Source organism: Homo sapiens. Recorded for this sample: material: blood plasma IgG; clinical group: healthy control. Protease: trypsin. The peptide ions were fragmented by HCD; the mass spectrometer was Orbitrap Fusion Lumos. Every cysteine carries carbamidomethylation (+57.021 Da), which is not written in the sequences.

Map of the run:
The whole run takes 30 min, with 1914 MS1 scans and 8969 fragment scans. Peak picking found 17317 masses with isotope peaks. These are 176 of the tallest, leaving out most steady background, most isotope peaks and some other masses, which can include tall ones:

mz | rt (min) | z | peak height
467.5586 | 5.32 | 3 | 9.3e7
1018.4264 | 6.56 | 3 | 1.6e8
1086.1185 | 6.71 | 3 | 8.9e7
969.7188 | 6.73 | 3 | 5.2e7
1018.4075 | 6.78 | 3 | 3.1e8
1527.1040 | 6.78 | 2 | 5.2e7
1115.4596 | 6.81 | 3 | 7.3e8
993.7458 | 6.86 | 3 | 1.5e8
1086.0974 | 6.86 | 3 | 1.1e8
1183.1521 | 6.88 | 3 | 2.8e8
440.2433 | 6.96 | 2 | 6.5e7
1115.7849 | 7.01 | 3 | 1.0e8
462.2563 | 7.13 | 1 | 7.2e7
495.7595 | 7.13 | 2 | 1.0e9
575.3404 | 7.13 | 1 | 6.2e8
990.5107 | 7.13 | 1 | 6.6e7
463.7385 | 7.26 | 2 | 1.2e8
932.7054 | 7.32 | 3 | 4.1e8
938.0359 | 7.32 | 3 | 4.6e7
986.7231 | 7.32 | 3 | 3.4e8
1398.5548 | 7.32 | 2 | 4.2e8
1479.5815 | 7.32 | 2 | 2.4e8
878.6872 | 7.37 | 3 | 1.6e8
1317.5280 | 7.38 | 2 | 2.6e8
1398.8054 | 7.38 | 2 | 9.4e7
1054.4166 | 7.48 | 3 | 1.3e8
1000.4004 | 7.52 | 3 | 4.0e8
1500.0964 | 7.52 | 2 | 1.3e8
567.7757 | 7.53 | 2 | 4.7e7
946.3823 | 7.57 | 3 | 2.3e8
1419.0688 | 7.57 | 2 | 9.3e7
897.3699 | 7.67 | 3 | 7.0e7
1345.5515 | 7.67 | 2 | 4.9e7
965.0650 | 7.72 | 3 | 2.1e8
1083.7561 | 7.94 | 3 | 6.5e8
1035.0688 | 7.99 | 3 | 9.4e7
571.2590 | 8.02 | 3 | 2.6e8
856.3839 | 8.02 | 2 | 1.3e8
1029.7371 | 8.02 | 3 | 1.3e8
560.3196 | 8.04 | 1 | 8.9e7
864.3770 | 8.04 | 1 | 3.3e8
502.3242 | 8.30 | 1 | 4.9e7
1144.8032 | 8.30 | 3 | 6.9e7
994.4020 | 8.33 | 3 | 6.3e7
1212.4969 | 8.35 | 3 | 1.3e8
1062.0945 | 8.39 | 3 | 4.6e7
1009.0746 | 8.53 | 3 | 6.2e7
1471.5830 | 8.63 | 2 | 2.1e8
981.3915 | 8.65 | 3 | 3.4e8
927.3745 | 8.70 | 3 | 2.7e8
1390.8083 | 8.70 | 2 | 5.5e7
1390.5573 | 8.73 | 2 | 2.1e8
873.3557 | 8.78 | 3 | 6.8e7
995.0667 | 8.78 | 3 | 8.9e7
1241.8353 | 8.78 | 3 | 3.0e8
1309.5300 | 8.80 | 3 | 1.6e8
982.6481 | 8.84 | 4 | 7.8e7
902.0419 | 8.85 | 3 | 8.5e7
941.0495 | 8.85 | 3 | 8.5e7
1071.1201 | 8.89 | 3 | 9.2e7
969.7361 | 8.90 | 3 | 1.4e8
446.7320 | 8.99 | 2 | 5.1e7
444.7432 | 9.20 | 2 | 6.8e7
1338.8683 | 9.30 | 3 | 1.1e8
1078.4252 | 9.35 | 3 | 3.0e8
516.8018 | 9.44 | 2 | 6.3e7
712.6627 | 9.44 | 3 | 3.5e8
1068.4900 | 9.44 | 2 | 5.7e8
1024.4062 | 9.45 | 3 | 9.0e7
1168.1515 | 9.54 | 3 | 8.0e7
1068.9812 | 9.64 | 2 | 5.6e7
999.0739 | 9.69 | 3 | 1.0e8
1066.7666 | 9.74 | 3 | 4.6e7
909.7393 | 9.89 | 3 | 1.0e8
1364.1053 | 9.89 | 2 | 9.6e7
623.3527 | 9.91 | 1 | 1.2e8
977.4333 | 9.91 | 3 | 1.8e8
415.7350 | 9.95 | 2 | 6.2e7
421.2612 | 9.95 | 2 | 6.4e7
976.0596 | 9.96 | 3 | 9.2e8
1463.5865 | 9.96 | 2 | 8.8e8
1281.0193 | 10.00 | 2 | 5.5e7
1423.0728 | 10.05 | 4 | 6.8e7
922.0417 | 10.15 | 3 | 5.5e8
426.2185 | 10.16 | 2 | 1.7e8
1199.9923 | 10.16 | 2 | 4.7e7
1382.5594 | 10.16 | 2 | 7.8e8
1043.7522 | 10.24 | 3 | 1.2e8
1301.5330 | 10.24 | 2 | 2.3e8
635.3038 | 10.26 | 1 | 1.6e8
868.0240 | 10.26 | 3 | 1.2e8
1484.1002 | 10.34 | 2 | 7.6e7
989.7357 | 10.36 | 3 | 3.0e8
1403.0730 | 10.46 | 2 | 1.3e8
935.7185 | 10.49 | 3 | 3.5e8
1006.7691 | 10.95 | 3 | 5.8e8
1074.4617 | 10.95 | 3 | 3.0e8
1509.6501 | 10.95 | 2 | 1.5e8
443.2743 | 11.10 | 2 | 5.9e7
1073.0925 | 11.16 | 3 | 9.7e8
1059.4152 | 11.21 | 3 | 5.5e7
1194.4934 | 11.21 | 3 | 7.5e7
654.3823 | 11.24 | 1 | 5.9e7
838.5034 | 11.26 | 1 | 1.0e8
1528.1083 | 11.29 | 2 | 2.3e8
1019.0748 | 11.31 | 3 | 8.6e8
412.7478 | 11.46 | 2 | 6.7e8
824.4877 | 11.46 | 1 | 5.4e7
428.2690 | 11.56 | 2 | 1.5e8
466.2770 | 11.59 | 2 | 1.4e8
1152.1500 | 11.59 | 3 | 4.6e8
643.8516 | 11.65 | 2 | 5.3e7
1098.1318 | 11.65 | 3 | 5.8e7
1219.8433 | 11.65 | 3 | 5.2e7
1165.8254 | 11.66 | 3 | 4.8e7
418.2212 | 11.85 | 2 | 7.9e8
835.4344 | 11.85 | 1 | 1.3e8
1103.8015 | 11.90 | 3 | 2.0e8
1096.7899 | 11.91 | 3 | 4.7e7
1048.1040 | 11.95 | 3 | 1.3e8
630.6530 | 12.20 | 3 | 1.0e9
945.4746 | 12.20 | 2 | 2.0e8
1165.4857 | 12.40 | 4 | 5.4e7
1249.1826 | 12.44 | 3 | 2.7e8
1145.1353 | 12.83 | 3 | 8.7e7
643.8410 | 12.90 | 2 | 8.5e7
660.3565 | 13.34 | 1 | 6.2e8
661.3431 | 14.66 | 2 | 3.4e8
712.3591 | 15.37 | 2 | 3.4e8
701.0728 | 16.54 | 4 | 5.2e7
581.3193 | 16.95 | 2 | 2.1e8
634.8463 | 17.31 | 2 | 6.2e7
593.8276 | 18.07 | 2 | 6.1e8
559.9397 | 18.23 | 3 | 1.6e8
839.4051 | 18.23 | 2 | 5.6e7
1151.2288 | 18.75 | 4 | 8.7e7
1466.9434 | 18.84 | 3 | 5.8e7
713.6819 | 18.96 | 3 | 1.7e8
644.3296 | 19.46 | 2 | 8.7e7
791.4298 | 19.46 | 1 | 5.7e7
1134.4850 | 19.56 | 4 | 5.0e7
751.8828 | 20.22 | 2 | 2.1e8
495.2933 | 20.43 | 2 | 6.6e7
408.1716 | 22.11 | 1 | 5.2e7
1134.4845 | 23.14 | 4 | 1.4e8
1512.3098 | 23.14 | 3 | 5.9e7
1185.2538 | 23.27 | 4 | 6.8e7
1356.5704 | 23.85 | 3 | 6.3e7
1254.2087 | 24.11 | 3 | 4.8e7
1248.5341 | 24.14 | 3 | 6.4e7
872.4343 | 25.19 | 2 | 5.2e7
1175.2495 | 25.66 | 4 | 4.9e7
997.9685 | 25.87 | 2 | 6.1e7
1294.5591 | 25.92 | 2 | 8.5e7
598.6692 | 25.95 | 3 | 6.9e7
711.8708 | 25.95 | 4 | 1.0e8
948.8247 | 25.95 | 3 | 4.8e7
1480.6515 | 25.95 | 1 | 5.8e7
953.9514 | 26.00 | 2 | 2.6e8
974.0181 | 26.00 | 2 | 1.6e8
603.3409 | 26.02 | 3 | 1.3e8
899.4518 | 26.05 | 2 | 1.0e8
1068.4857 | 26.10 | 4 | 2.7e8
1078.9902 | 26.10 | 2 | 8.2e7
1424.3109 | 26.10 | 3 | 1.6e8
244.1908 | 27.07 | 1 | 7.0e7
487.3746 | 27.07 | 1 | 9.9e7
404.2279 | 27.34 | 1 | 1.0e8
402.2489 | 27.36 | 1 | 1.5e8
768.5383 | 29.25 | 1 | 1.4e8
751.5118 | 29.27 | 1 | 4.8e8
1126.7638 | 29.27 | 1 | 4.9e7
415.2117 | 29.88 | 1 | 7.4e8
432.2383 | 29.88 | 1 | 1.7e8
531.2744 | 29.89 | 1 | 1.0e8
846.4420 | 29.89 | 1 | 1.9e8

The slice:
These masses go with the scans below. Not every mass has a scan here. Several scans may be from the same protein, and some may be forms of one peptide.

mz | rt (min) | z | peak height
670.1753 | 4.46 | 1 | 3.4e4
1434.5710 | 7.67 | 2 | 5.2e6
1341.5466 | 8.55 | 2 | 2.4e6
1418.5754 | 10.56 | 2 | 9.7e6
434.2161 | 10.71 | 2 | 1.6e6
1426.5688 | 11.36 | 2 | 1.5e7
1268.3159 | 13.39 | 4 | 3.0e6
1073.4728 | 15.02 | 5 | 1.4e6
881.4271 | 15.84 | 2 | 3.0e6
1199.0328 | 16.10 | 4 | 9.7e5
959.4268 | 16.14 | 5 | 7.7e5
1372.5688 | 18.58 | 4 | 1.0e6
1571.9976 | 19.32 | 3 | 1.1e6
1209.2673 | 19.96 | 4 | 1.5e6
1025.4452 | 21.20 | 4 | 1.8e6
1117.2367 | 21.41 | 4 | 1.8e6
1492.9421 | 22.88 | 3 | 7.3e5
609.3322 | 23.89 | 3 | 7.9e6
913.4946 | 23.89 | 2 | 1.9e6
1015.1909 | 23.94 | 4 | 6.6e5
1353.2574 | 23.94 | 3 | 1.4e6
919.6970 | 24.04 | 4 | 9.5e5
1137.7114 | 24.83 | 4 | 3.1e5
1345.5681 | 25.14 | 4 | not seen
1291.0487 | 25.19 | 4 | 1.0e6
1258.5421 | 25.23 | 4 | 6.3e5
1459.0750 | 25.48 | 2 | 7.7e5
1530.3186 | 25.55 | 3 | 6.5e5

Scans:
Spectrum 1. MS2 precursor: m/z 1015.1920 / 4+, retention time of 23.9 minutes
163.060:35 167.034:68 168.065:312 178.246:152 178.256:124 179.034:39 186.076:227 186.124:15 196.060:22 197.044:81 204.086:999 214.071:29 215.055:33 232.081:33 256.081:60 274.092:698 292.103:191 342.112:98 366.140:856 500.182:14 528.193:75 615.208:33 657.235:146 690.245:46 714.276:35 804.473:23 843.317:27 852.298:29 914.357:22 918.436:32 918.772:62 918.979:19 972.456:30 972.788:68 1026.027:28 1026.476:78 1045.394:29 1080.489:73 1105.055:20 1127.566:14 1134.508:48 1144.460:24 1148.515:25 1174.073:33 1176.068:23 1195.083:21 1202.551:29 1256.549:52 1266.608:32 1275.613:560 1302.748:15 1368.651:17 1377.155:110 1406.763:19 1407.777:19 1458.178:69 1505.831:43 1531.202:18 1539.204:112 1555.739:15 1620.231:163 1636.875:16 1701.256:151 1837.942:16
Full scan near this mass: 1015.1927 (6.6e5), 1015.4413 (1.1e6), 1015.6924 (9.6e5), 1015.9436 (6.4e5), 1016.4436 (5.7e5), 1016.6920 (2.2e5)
Ion assignments: ox HexNAc-2H2O (168.065), ox HexNAc-H2O (186.076), int GK (186.124), ox HexNAc (204.086), ox NeuAc-H2O (274.092), ox NeuAc (292.103), y2+ (342.112), ox HexHexNAc (366.140), y4+ (500.182), ox Hex2HexNAc (528.193), y5+ (615.208), ox HexHexNAcNeuAc (657.235), y6+ (714.276), b8+ (804.473), y7+ (843.317), y8+ (914.357), Y2+++ (918.436), Y2+++ 13C (918.772), Y3+++ (972.456), Y3+++ 13C (972.788), Y4+++ (1026.476), y9+ (1045.394), Y5+++ (1080.489), y10+ (1144.460), Y0++ (1174.073), Y1++ (1275.613), b13+ (1302.748), Y2++ (1377.155), Y3++ (1458.178), Y4++ (1539.204), Y5++ (1620.231)
Peptide matches:
* LAGKPTHVN[Glycan:HexNAc3Hex5NeuAc1]VSVVMAEVDGTCY	good
Protein: Isoform 1 of Immunoglobulin heavy constant alpha 1 (IGHA1, P01876-1)

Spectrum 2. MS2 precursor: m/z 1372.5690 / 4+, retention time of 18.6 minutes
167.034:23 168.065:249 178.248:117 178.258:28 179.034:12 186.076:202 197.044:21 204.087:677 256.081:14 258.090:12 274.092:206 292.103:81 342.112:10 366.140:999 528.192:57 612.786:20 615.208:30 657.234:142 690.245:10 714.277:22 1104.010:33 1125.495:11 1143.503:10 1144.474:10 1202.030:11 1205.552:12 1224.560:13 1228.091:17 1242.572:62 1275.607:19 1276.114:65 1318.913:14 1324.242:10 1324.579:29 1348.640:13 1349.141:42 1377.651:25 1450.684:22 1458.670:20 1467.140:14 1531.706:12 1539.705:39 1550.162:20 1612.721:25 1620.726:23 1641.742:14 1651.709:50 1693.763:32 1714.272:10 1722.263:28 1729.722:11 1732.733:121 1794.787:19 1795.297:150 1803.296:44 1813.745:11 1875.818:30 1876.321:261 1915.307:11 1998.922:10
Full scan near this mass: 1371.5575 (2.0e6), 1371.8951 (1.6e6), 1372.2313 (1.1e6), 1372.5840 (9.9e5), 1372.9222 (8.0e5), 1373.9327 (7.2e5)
Ion assignments: no ion series assigned
Peptide matches: unassigned

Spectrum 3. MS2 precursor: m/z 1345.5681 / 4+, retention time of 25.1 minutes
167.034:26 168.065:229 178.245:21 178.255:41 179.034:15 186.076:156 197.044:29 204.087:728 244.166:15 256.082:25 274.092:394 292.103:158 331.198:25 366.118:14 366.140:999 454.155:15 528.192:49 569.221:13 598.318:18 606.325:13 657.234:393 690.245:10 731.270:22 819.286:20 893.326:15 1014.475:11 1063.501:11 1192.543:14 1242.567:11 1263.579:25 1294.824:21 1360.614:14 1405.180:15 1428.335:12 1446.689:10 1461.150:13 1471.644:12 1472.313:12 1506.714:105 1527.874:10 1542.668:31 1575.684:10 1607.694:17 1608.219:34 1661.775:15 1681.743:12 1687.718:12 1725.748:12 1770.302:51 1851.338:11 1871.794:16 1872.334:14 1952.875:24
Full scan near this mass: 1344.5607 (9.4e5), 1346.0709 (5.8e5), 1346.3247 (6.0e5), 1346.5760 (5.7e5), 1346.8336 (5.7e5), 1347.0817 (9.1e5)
Ion assignments: ox HexNAc-2H2O (168.065), ox HexNAc-H2O (186.076), ox HexNAc (204.087), y2+ (244.166), ox NeuAc-H2O (274.092), ox NeuAc (292.103), y3+ (331.198), ox HexHexNAc (366.140), ox Hex2HexNAc (528.192), y5+ (606.325), ox HexHexNAcNeuAc (657.234), y9+ (1063.501), y10+ (1192.543), y11+ (1263.579), Y0++ (1405.180), Y1++ (1506.714), Y4++ (1770.302), Y5++ (1851.338)
Peptide matches:
* LPTQN[Glycan:HexNAc5Hex6NeuAc2]ITFQTESSVAEQEAEFQSPK	good
Protein: Inter-alpha-trypsin inhibitor heavy chain H4 (ITIH4, Q14624)

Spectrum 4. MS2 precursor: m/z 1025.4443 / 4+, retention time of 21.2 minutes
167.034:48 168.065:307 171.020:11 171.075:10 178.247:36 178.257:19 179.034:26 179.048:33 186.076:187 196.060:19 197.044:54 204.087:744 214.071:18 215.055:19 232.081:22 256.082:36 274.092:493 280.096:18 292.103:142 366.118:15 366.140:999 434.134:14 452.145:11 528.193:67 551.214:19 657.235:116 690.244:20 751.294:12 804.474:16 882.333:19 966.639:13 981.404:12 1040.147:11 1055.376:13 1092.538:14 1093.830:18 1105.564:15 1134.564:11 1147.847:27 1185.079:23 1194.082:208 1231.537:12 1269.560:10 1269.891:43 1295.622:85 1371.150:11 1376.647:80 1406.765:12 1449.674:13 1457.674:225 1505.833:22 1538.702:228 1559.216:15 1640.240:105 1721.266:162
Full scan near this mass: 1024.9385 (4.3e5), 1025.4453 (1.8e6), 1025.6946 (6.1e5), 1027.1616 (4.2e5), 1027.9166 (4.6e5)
Ion assignments: no ion series assigned
Peptide matches: no reliable match

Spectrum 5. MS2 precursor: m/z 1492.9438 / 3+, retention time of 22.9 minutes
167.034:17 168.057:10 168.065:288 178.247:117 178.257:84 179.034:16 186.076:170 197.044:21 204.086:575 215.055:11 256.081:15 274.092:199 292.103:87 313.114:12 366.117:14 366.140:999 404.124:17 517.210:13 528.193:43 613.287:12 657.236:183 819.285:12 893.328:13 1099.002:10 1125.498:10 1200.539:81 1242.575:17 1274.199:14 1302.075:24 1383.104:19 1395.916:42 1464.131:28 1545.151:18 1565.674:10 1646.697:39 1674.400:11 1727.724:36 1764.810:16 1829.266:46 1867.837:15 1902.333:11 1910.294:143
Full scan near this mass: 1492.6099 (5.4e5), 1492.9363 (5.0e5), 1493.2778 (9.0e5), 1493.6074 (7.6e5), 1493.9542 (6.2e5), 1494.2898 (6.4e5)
Ion assignments: no ion series assigned
Peptide matches: no peptide assigned

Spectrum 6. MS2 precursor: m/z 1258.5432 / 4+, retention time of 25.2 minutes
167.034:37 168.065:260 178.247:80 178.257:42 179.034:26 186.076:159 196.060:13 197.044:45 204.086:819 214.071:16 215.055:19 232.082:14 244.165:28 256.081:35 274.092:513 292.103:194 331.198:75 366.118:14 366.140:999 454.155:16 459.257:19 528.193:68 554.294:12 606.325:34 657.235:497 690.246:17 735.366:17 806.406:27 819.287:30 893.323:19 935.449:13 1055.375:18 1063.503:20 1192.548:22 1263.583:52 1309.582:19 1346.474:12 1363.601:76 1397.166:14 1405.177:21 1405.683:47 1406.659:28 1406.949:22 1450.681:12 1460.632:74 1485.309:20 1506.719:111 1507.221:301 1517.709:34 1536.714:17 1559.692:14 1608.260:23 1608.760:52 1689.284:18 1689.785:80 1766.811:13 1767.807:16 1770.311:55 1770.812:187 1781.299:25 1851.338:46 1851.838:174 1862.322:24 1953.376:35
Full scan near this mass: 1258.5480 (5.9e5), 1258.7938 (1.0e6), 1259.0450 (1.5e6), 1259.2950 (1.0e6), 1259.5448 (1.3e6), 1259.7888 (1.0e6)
Ion assignments: ox HexNAc-2H2O (168.065), ox HexNAc-H2O (186.076), ox HexNAc (204.086), y2+ (244.165), ox NeuAc-H2O (274.092), ox NeuAc (292.103), y3+ (331.198), ox HexHexNAc (366.140), y4+ (459.257), ox Hex2HexNAc (528.193), b5+ (554.294), y5+ (606.325), ox HexHexNAcNeuAc (657.235), y6+ (735.366), y7+ (806.406), y8+ (935.449), y9+ (1063.503), y10+ (1192.548), y11+ (1263.583), Y0++ (1405.177), Y0++ 13C (1405.683), Y1++ (1506.719), Y1++ 13C (1507.221), y14+ (1536.714), Y2++ (1608.260), Y2++ 13C (1608.760), Y3++ (1689.284), y16+ (1766.811), y16+ 13C (1767.807), Y4++ (1770.311), Y4++ 13C (1770.812), Y5++ (1851.338), Y5++ 13C (1851.838)
Peptide matches:
* LPTQNITFQTESSVAEQEAEFQSPK carrying about 2222 Da of N-glycan of unsettled composition	good
Protein: Inter-alpha-trypsin inhibitor heavy chain H4 (ITIH4, Q14624)

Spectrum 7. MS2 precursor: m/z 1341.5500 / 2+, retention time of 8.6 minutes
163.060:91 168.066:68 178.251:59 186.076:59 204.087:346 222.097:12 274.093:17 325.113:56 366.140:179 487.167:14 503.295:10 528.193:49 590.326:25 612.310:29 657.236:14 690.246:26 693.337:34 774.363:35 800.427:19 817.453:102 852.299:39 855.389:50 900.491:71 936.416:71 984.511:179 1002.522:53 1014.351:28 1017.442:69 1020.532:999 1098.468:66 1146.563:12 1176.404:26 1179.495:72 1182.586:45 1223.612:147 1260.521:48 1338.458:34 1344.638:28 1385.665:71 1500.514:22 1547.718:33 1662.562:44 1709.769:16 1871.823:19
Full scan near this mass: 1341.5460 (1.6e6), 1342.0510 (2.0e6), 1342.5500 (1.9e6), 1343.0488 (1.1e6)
Ion assignments: no ion series assigned
Peptide matches: unknown

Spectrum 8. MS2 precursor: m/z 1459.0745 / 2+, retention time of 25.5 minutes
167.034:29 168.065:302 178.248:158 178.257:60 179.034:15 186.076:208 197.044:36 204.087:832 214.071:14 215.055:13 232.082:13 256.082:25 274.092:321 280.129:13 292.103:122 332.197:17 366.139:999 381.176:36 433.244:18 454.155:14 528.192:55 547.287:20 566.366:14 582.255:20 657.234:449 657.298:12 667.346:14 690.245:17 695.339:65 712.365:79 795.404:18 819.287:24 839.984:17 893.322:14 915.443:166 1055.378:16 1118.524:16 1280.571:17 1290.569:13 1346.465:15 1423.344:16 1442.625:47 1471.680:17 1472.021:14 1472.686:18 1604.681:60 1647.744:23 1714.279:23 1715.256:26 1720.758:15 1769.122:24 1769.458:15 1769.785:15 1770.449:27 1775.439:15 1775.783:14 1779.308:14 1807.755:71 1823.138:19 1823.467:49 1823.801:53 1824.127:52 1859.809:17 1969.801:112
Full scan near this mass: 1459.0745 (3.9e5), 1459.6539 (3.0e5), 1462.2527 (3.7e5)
Ion assignments: no ion series assigned
Peptide matches: no confident match

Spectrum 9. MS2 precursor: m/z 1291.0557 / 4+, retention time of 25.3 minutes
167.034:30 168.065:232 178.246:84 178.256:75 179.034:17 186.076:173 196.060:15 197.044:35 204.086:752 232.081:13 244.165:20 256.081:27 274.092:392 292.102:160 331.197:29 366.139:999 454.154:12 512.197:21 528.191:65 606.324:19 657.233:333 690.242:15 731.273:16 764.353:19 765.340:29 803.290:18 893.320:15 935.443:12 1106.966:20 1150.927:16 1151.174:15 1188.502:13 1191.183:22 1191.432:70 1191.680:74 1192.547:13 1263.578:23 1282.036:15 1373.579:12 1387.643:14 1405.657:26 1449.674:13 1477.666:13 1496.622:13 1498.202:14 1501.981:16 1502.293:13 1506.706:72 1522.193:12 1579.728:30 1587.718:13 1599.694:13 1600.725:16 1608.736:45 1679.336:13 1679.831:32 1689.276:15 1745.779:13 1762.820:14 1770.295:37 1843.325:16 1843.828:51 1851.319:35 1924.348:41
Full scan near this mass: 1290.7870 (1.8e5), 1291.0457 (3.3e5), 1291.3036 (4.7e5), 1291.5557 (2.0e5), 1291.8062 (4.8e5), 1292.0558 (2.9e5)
Ion assignments: ox HexNAc-2H2O (168.065), ox HexNAc-H2O (186.076), ox HexNAc (204.086), y2+ (244.165), ox NeuAc-H2O (274.092), ox NeuAc (292.102), y3+ (331.197), ox HexHexNAc (366.139), ox HexHexNAcFuc (512.197), ox Hex2HexNAc (528.191), y5+ (606.324), ox HexHexNAcNeuAc (657.233), y8+ (935.443), y10+ (1192.547), y11+ (1263.578), y13+ (1449.674), Y1++ (1506.706), Y1+Fuc++ (1579.728), Y3++ (1689.276), Y4++ (1770.295), Y5++ (1851.319)
Peptide matches:
* LPTQN[Glycan:HexNAc4Hex5Fuc1NeuAc2]ITFQTESSVAEQEAEFQSPK selected as M+1	good
Protein: Inter-alpha-trypsin inhibitor heavy chain H4 (ITIH4, Q14624)

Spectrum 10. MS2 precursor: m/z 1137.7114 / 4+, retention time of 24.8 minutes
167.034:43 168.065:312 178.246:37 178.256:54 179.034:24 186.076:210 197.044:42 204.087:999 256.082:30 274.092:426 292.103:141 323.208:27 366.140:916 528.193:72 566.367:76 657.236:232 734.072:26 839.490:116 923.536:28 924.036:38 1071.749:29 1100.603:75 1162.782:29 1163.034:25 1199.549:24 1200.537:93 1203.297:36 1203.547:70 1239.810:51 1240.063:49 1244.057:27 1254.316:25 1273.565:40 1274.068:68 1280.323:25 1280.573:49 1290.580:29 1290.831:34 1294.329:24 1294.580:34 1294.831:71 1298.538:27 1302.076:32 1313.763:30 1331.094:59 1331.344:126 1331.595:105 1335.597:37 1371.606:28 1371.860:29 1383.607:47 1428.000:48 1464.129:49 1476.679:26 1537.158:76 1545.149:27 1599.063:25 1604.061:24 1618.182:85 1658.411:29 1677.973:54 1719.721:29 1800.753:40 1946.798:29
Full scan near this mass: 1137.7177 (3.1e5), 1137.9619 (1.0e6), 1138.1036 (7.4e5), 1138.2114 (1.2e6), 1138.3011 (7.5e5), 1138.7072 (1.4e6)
Ion assignments: no ion series assigned
Peptide matches: not identified

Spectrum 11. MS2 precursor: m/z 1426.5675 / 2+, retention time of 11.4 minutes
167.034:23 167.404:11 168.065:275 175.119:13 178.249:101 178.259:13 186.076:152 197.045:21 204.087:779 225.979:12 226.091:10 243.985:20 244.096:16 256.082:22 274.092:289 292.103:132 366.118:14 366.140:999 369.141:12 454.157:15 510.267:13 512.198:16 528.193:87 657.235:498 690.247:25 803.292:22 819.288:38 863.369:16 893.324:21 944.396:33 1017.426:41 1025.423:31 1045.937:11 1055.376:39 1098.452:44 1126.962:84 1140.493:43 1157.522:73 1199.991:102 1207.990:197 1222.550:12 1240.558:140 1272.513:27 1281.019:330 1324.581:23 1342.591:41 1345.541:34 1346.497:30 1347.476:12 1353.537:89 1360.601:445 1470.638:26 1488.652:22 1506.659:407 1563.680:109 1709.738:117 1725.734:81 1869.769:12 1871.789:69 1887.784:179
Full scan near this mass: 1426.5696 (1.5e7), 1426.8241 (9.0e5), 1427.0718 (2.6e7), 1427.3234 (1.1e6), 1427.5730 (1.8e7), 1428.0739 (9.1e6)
Ion assignments: no ion series assigned
Peptide matches: no reliable match

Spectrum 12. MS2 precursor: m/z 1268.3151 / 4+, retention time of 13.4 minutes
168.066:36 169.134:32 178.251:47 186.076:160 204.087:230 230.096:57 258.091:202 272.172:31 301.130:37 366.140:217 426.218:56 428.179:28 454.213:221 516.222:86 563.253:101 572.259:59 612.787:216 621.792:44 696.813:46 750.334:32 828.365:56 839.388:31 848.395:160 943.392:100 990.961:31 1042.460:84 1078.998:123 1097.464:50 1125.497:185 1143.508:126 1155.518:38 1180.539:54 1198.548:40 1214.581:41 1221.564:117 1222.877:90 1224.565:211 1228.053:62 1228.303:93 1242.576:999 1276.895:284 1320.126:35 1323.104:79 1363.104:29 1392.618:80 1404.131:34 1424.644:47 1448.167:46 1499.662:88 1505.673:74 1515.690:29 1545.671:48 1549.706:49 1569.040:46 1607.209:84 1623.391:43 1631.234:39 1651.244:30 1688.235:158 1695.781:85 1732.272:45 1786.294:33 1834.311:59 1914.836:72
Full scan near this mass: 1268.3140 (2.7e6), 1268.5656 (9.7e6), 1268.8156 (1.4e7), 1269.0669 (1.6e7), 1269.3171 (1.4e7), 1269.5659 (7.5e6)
Ion assignments: no ion series assigned
Peptide matches: none found

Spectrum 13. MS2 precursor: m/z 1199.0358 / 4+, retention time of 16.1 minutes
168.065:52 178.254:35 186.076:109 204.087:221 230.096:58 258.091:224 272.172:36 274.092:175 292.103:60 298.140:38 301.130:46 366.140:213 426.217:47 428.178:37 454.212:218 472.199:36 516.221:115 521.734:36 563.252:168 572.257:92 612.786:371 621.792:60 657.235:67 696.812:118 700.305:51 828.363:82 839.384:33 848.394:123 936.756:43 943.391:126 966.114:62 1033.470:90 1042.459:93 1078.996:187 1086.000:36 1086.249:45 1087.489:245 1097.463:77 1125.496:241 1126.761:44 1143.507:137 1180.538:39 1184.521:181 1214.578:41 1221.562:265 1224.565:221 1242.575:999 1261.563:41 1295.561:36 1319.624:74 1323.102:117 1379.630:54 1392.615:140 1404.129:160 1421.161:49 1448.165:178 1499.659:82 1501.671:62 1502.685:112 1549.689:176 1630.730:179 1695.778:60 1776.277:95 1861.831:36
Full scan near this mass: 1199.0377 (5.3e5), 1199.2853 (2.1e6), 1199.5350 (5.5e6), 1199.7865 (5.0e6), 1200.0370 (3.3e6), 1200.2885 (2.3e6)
Ion assignments: ox HexNAc-2H2O (168.065), ox HexNAc-H2O (186.076), ox HexNAc (204.087), int PC-CO (230.096), int PC (258.091), y2+ (272.172), ox NeuAc-H2O (274.092), ox NeuAc (292.103), b2+ (301.130), ox HexHexNAc (366.140), int PSQD (428.178), int VPCP (454.212), b8++ (472.199), b4+ (516.221), b9++ (521.734), b10-H2O++ (563.252), b10++ (572.257), b11-H2O++ (612.786), b11++ (621.792), ox HexHexNAcNeuAc (657.235), y12++ (696.812), b6+ (700.305), b7+ (828.363), y15++ (839.384), b15++ (848.394), b8+ (943.391), b9+ (1042.459), y20++ (1078.996), y9+ (1097.463), b10-H2O+ (1125.496), b10+ (1143.507), a11+ (1214.578), y23++ (1221.562), b11-H2O+ (1224.565), b11+ (1242.575), y11+ (1295.561), y25++ (1319.624), Y0+++ (1379.630), y12+ (1392.615), y27++ (1448.165), b13+ (1499.659), b15+ (1695.778), y17+ (1861.831)
Peptide matches:
* HYTNPSQDVTVPCPVPSTPPTPSPSTPPTPSPSCCHPR with O-linked sugar of composition HexNAc1Hex1NeuAc1 (+656.228 Da) (unlocalised)	good
Protein: Immunoglobulin heavy constant alpha 1 (IGHA1, P01876)

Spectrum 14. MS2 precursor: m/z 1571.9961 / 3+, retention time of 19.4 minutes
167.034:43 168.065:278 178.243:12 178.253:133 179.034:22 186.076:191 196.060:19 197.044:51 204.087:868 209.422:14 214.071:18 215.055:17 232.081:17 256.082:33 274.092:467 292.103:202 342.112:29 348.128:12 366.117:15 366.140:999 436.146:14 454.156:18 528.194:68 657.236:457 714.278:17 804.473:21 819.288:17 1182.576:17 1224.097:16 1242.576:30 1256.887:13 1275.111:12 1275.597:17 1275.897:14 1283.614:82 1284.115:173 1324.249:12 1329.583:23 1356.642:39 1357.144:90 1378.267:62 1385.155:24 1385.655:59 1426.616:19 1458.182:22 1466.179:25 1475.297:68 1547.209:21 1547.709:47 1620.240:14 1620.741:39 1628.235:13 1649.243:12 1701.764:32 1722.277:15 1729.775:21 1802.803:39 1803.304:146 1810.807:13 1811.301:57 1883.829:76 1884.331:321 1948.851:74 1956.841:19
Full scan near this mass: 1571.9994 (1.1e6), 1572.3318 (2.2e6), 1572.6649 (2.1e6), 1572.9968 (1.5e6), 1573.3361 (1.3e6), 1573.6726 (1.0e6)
Ion assignments: no ion series assigned
Peptide matches: no peptide assigned

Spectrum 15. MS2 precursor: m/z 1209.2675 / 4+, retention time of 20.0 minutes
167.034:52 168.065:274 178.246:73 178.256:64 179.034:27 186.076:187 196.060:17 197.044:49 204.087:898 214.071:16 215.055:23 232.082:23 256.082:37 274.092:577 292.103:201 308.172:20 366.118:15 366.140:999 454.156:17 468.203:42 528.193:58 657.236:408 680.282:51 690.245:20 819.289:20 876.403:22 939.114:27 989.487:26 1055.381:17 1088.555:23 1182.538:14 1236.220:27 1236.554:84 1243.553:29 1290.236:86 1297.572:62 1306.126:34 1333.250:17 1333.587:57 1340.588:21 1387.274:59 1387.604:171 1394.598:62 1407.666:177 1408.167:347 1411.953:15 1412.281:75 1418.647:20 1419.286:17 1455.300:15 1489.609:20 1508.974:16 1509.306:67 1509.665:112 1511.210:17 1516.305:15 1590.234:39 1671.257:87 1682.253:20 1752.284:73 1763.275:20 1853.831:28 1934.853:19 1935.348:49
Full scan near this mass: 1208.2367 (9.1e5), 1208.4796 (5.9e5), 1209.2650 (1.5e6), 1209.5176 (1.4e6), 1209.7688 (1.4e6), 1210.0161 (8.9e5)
Ion assignments: ox HexNAc-2H2O (168.065), ox HexNAc-H2O (186.076), ox HexNAc (204.087), b3+ (308.172), ox HexHexNAc (366.140), b4+ (468.203), ox Hex2HexNAc (528.193), b6+ (680.282), b8+ (876.403), b9+ (989.487), b10+ (1088.555), Y0++ (1306.126), Y1++ (1407.666), Y1++ 13C (1408.167), Y3++ (1590.234), Y4++ (1671.257), Y5++ (1752.284)
Peptide matches:
* LGHCPDPVLVNGEFSSSGPVNVSDK carrying about 2223 Da of N-glycan of unsettled composition	good
Protein: C4b-binding protein beta chain (C4BPB, P20851)

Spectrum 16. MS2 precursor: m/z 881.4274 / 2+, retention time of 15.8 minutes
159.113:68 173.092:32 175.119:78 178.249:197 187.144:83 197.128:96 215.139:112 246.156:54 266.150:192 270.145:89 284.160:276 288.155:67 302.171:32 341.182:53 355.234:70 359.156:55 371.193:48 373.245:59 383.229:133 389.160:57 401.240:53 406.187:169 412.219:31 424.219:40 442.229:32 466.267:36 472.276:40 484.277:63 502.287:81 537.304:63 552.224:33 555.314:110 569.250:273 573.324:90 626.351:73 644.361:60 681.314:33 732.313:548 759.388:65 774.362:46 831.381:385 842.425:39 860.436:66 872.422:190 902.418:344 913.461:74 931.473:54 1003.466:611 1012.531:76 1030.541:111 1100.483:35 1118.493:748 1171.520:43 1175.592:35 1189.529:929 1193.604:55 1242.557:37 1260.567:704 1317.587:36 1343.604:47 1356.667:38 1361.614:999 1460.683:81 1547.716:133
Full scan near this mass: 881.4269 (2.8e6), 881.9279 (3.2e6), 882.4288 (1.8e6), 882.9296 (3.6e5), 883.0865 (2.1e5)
Ion assignments: no ion series assigned
Peptide matches: none found

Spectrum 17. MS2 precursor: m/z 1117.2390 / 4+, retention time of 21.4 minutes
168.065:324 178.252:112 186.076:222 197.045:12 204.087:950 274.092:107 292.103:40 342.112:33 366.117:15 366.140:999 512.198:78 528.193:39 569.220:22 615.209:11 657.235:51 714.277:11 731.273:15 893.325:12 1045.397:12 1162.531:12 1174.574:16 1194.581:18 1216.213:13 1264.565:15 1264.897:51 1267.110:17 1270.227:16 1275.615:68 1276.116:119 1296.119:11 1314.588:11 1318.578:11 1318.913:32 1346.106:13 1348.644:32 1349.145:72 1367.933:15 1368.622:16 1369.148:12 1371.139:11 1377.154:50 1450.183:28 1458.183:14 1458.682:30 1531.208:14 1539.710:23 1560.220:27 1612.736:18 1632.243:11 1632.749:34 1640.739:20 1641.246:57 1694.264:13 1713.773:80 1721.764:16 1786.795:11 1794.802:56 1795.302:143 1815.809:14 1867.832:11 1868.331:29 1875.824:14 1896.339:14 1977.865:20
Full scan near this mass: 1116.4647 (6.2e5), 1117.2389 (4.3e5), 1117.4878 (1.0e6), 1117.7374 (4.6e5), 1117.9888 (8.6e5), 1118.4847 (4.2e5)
Ion assignments: no ion series assigned
Peptide matches: not identified

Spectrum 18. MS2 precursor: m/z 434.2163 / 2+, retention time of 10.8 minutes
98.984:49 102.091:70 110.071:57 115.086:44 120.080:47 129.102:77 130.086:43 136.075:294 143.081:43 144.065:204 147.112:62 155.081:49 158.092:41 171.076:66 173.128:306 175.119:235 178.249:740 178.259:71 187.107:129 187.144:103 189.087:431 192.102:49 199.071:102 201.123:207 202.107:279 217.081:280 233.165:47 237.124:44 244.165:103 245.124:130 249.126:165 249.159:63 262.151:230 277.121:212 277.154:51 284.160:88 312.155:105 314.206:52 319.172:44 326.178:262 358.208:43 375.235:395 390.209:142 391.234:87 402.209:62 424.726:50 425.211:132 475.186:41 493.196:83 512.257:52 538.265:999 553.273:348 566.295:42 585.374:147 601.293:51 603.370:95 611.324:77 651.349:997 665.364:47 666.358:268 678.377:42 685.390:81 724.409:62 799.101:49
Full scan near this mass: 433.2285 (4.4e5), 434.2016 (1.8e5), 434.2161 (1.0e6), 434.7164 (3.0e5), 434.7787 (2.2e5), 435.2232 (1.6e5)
Ion assignments: y1-NH3+ (158.092), int IS-CO (173.128), y1+ (175.119), a2+ (189.087), b2-H2O+ (199.071), int IS (201.123), b2+ (217.081), y2-NH3+ (245.124), int LM[Dioxidation]-CO (249.126), y2+ (262.151), int LM[Dioxidation] (277.121), b3-H2O+ (312.155), y5++ (326.178), y3-NH3+ (358.208), y3+ (375.235), prec-H2O++ (425.211), b4-H2O+ (475.186), b4+ (493.196), y4+ (538.265), y5+ (651.349)
Peptide matches:
* DTLM[Dioxidation]ISR	good
Protein: Immunoglobulin gamma-1 heavy chain (P0DOX5) (or a close relative)

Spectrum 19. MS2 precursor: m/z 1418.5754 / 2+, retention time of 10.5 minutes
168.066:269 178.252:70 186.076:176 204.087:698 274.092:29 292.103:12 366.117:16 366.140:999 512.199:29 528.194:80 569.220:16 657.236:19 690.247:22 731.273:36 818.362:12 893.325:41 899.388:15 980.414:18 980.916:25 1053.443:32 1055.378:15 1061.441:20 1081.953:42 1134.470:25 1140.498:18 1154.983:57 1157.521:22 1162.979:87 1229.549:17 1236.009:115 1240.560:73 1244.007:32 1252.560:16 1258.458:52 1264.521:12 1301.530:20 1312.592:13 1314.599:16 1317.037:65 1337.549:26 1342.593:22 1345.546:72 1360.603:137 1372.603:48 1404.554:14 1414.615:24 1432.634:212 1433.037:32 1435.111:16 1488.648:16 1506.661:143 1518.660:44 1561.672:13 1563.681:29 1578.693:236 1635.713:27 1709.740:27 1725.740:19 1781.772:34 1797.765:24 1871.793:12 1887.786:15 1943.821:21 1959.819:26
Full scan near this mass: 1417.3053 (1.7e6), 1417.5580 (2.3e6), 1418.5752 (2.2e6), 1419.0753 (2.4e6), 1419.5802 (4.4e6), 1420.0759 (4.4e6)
Ion assignments: no ion series assigned
Peptide matches: no peptide assigned

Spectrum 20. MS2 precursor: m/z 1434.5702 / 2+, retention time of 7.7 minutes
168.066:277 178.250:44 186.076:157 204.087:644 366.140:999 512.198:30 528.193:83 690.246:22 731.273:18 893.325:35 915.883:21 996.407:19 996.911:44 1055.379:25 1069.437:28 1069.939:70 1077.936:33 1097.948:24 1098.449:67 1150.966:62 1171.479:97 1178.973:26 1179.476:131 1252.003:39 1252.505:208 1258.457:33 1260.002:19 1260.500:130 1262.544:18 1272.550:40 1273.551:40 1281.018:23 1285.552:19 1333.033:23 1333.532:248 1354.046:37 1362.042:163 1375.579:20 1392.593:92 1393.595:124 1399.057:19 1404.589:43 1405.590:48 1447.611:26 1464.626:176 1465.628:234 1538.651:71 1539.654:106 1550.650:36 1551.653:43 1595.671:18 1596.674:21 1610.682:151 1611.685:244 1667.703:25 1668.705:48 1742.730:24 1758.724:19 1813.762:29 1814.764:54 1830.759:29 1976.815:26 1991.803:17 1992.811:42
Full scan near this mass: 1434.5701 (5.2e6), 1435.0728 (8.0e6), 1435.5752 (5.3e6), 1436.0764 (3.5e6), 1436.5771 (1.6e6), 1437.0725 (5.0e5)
Ion assignments: no ion series assigned
Peptide matches: none found

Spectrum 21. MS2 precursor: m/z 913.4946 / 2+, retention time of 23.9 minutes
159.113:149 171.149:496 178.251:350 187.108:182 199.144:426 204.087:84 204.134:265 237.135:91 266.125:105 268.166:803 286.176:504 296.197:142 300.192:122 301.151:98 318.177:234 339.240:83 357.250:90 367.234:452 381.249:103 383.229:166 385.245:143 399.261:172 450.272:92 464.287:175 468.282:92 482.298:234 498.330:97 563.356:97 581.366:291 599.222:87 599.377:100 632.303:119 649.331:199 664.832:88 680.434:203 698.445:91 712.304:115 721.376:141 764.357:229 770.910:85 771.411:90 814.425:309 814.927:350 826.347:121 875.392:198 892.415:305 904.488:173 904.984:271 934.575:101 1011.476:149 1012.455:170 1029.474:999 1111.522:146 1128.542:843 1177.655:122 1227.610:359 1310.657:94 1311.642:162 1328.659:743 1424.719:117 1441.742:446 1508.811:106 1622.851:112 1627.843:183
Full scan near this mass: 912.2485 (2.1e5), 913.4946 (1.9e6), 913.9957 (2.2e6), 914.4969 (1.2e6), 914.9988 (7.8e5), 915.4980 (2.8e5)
Ion assignments: a2+ (171.149), y2-NH3+ (187.108), b2+ (199.144), y2+ (204.134), int VH (237.135), int HQ (266.125), b3-H2O+ (268.166), b3+ (286.176), int SVL (300.192), y3-NH3+ (301.151), y3+ (318.177), a4+ (357.250), b4-H2O+ (367.234), b4+ (385.245), int VSVL (399.261), b5+ (498.330), b6-H2O+ (581.366), int HQDW[Dioxidation] (599.222), b6+ (599.377), y5-NH3+ (632.303), y5+ (649.331), y11++ (664.832), b7-H2O+ (680.434), b7+ (698.445), y12++ (721.376), y6+ (764.357), y13++ (770.910), y13++ 13C (771.411), y14++ (814.425), y14++ 13C (814.927), y7-NH3+ (875.392), y7+ (892.415), prec-H2O++ (904.488), prec-NH3++ (904.984), b9+ (934.575), y8-NH3+ (1012.455), y8+ (1029.474), y9-NH3+ (1111.522), y9+ (1128.542), b11+ (1177.655), y10+ (1227.610), y11-H2O+ (1310.657), y11-NH3+ (1311.642), y11+ (1328.659), y12-NH3+ (1424.719), y12+ (1441.742), b13+ (1508.811), b14+ (1622.851), y14+ (1627.843)
Peptide matches:
* VVSVLTVVHQDW[Dioxidation]LNGK	good
Protein: Immunoglobulin heavy constant gamma 2 (IGHG2, P01859)

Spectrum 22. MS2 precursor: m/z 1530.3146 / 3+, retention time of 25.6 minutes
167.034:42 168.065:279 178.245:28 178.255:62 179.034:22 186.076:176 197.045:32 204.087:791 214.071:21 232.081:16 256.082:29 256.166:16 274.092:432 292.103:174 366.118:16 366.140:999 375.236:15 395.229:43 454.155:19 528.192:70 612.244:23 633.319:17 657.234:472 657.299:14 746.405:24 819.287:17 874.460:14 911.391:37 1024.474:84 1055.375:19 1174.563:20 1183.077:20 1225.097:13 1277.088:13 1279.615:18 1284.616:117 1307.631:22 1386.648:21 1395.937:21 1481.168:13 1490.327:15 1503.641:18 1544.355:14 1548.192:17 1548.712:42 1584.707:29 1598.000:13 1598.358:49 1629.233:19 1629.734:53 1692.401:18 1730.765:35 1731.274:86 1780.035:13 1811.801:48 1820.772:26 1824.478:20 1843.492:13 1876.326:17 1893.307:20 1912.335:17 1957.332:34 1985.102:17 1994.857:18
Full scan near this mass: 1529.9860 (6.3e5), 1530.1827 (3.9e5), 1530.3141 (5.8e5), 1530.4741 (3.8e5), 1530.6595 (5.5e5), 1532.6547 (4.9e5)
Ion assignments: ox HexNAc-2H2O (168.065), ox HexNAc-H2O (186.076), ox HexNAc (204.087), b3+ (256.166), ox HexHexNAc (366.140), y3+ (375.236), ox Hex2HexNAc (528.192), y5+ (633.319), y6+ (746.405), y7+ (874.460), Y0++ (1183.077), y11+ (1279.615), Y1++ (1284.616), Y4++ (1548.192), Y5++ (1629.233), Y5++ 13C (1629.734)
Peptide matches:
* AALAAFNAQNNGSNFQLEEISR carrying about 2223 Da of N-glycan of unsettled composition, taking the precursor as the M+1 isotope peak	good
Protein: Alpha-2-HS-glycoprotein (AHSG, P02765)

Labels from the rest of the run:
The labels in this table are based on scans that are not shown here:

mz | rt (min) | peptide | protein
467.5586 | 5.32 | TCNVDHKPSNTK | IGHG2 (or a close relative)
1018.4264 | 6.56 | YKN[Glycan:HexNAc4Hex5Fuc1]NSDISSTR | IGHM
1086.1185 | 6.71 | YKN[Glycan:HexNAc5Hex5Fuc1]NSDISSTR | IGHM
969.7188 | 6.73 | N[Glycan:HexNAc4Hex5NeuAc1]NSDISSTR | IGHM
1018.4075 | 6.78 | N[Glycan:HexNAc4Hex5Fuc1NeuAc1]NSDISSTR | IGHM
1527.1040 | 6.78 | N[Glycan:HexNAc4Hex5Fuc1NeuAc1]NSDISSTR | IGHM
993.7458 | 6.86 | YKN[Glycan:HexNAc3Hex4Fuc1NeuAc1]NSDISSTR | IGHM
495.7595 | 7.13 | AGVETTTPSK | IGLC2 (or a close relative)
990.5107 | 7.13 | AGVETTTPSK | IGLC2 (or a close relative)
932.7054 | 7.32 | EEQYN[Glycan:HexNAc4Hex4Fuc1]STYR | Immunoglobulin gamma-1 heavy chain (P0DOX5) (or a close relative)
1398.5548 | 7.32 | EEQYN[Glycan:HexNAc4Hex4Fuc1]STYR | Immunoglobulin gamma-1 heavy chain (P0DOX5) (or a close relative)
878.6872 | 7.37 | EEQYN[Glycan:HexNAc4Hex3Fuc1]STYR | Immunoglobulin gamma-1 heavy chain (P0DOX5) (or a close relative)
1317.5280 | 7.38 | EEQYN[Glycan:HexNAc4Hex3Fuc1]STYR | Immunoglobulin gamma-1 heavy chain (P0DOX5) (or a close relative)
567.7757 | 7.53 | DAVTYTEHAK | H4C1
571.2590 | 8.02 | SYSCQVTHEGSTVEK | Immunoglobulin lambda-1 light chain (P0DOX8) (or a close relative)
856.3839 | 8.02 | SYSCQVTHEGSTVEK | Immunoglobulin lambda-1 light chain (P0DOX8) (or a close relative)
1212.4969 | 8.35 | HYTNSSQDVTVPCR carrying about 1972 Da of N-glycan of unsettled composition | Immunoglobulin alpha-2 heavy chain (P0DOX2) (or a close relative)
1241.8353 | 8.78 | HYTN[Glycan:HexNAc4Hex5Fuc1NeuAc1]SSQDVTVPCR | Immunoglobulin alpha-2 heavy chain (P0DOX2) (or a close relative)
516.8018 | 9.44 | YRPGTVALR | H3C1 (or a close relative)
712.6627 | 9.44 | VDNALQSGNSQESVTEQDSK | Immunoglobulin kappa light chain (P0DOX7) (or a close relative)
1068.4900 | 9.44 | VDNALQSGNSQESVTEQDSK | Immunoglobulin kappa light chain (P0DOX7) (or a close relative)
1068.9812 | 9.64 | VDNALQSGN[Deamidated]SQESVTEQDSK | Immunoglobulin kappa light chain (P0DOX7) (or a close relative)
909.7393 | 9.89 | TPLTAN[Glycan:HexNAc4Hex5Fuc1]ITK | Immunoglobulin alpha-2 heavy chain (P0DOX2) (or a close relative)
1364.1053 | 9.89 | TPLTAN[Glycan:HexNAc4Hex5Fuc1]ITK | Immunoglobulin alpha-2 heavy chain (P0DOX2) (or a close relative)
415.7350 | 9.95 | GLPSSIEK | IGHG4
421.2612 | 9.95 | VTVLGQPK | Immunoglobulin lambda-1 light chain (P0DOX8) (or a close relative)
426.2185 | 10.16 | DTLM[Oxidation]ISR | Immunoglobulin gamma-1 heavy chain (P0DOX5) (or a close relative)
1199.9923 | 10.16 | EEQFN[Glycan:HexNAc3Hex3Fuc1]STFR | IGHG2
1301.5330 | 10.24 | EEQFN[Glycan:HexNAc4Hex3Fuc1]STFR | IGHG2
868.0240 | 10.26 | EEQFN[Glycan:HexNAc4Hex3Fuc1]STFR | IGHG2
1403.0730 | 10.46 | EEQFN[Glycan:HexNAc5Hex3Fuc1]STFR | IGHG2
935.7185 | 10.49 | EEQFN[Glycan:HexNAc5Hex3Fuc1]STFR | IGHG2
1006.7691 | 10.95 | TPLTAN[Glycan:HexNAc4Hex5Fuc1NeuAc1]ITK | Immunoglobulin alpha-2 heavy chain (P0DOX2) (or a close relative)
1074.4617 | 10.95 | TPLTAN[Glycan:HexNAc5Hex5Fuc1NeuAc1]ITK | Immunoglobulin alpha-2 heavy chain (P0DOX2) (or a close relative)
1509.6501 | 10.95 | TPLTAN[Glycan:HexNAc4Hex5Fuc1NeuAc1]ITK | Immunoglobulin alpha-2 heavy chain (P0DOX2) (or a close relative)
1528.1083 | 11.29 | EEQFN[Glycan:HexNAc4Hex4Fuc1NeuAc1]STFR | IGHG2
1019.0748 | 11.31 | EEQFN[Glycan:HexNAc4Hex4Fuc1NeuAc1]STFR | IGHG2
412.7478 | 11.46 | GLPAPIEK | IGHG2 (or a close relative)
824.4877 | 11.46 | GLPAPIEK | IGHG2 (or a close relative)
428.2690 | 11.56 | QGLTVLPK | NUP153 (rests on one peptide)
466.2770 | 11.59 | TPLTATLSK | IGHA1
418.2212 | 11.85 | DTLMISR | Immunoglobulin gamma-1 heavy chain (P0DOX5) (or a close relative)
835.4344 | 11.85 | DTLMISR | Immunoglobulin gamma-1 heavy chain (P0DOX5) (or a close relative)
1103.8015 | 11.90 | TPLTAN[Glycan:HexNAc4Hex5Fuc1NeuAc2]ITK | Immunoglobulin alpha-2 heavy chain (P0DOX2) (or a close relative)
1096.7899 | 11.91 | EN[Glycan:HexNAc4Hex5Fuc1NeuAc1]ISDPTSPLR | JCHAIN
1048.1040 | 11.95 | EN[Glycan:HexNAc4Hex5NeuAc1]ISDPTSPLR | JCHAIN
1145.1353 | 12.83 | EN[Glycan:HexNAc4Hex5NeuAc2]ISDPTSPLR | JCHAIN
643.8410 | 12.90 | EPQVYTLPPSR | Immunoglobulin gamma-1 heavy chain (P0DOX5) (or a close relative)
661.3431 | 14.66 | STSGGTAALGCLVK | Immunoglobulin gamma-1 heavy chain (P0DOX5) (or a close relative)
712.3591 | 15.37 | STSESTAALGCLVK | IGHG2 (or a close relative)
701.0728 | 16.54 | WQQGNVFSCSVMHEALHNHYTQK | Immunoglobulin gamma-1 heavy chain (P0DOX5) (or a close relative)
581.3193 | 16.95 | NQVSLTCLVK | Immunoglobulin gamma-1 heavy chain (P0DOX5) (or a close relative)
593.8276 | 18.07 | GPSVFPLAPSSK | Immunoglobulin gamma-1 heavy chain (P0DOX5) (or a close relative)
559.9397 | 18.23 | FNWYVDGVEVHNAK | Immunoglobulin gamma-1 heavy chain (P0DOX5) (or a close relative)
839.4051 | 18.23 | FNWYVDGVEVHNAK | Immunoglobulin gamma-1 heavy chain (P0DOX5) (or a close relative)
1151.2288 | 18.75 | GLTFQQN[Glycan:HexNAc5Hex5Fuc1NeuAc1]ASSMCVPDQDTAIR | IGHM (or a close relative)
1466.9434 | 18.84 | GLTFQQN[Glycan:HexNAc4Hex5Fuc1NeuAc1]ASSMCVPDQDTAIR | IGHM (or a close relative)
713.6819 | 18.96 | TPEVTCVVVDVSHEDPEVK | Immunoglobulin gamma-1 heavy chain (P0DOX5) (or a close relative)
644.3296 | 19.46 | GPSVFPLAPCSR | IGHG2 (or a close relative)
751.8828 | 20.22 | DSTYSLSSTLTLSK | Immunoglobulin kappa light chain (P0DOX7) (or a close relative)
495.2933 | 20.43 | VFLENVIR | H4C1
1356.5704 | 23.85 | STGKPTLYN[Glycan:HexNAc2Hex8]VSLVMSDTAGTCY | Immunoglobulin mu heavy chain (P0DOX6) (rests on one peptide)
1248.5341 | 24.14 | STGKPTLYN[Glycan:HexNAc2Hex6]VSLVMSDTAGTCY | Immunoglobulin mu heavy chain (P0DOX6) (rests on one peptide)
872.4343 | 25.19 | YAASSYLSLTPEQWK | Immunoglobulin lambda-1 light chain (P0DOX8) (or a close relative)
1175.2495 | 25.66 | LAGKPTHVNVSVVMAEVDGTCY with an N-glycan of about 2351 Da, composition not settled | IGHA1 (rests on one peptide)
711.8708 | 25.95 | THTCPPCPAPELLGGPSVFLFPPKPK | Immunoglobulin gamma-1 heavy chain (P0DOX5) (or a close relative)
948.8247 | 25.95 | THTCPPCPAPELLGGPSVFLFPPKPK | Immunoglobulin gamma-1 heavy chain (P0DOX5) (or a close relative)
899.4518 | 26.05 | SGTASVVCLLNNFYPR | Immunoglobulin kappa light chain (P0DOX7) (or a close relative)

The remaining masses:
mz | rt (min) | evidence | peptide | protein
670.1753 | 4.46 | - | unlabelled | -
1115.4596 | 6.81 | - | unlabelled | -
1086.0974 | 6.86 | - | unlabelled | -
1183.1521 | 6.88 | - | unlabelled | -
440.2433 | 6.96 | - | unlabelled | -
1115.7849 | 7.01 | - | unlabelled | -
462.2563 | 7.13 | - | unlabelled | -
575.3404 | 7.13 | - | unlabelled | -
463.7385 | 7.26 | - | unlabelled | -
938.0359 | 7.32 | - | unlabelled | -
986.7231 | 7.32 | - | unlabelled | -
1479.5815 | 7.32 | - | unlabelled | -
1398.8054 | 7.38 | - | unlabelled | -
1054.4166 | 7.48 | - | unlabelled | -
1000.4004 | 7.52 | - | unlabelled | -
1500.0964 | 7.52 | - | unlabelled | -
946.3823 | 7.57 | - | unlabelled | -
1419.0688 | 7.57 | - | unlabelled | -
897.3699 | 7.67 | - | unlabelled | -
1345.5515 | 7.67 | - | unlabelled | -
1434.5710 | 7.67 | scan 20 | unlabelled | -
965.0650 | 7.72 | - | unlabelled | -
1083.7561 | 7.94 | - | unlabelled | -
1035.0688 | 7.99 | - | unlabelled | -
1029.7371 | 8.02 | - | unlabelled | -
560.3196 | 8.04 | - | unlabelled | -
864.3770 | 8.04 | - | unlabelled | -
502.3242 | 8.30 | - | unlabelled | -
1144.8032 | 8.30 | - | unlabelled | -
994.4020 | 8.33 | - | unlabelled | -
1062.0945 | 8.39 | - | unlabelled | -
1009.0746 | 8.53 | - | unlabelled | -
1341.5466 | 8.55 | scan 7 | unlabelled | -
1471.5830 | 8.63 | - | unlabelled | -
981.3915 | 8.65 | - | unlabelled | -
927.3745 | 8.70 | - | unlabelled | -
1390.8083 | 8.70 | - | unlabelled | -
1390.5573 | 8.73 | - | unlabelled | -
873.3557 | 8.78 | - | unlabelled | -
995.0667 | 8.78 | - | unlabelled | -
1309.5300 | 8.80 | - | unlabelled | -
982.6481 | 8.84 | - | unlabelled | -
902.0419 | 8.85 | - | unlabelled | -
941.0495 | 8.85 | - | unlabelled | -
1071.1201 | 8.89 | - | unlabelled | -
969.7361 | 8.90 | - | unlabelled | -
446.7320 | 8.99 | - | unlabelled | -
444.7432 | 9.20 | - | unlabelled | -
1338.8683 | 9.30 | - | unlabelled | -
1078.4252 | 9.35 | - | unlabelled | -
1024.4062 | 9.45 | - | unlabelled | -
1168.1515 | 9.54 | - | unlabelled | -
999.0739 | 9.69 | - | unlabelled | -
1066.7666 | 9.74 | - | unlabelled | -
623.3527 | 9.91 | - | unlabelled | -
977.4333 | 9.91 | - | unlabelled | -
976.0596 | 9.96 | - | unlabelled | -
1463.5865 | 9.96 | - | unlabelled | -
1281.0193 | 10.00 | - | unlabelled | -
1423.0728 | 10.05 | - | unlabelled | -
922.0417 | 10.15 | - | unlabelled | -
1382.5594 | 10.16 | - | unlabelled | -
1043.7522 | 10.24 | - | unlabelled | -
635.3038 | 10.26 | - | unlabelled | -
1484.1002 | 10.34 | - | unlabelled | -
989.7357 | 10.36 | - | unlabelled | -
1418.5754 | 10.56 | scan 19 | unlabelled | -
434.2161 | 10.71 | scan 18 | DTLM[Dioxidation]ISR | Immunoglobulin gamma-1 heavy chain (P0DOX5) (or a close relative)
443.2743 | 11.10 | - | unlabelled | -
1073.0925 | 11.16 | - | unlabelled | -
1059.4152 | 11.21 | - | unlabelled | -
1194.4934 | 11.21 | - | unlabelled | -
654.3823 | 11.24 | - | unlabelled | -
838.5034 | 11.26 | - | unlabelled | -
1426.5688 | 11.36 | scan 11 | unlabelled | -
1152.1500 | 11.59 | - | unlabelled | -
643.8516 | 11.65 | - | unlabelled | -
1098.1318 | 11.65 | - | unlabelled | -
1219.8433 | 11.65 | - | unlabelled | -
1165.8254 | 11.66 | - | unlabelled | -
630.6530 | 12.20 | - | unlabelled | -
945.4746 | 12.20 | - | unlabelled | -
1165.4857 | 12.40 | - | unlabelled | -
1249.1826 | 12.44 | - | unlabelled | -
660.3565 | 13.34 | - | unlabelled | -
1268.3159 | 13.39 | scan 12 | unlabelled | -
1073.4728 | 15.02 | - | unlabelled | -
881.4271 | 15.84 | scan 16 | unlabelled | -
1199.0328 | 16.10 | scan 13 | HYTNPSQDVTVPCPVPSTPPTPSPSTPPTPSPSCCHPR and O-linked sugar of composition HexNAc1Hex1NeuAc1 (+656.228 Da), position not fixed by the fragments | IGHA1
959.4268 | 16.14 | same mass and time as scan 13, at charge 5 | HYTNPSQDVTVPCPVPSTPPTPSPSTPPTPSPSCCHPR, carrying O-linked sugar of composition HexNAc1Hex1NeuAc1 (+656.228 Da) at an undetermined site | IGHA1
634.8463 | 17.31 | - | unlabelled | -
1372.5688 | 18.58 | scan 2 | unlabelled | -
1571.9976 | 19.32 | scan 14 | unlabelled | -
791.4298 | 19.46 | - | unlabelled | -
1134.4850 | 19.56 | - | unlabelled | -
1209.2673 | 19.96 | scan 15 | LGHCPDPVLVNGEFSSSGPVNVSDK plus an N-glycan near 2223 Da; its composition is open | C4BPB
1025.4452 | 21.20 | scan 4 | unlabelled | -
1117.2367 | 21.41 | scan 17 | unlabelled | -
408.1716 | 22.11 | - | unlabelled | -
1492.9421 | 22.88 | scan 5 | unlabelled | -
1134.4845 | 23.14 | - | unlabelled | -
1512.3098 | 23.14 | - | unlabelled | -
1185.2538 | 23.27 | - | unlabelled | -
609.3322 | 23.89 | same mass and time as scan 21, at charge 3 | VVSVLTVVHQDW[Dioxidation]LNGK | IGHG2
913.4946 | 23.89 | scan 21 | VVSVLTVVHQDW[Dioxidation]LNGK | IGHG2
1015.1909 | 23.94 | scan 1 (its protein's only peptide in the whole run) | LAGKPTHVN[Glycan:HexNAc3Hex5NeuAc1]VSVVMAEVDGTCY | IGHA1 (rests on one peptide)
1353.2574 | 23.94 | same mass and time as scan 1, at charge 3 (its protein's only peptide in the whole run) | LAGKPTHVN[Glycan:HexNAc3Hex5NeuAc1]VSVVMAEVDGTCY | IGHA1 (rests on one peptide)
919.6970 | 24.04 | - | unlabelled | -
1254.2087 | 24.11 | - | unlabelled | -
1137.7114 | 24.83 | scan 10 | unlabelled | -
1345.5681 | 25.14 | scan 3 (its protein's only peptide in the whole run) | LPTQN[Glycan:HexNAc5Hex6NeuAc2]ITFQTESSVAEQEAEFQSPK | ITIH4 (rests on one peptide)
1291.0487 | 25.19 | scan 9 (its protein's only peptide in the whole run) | LPTQN[Glycan:HexNAc4Hex5Fuc1NeuAc2]ITFQTESSVAEQEAEFQSPK selected as M+1 | ITIH4 (rests on one peptide)
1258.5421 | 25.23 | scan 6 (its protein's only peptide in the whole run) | LPTQNITFQTESSVAEQEAEFQSPK, glycosylated (about 2222 Da of glycan, composition uncertain) | ITIH4 (rests on one peptide)
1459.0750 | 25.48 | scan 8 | unlabelled | -
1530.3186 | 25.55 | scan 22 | AALAAFNAQNNGSNFQLEEISR carrying about 2223 Da of N-glycan of unsettled composition, taking the precursor as the M+1 isotope peak | AHSG
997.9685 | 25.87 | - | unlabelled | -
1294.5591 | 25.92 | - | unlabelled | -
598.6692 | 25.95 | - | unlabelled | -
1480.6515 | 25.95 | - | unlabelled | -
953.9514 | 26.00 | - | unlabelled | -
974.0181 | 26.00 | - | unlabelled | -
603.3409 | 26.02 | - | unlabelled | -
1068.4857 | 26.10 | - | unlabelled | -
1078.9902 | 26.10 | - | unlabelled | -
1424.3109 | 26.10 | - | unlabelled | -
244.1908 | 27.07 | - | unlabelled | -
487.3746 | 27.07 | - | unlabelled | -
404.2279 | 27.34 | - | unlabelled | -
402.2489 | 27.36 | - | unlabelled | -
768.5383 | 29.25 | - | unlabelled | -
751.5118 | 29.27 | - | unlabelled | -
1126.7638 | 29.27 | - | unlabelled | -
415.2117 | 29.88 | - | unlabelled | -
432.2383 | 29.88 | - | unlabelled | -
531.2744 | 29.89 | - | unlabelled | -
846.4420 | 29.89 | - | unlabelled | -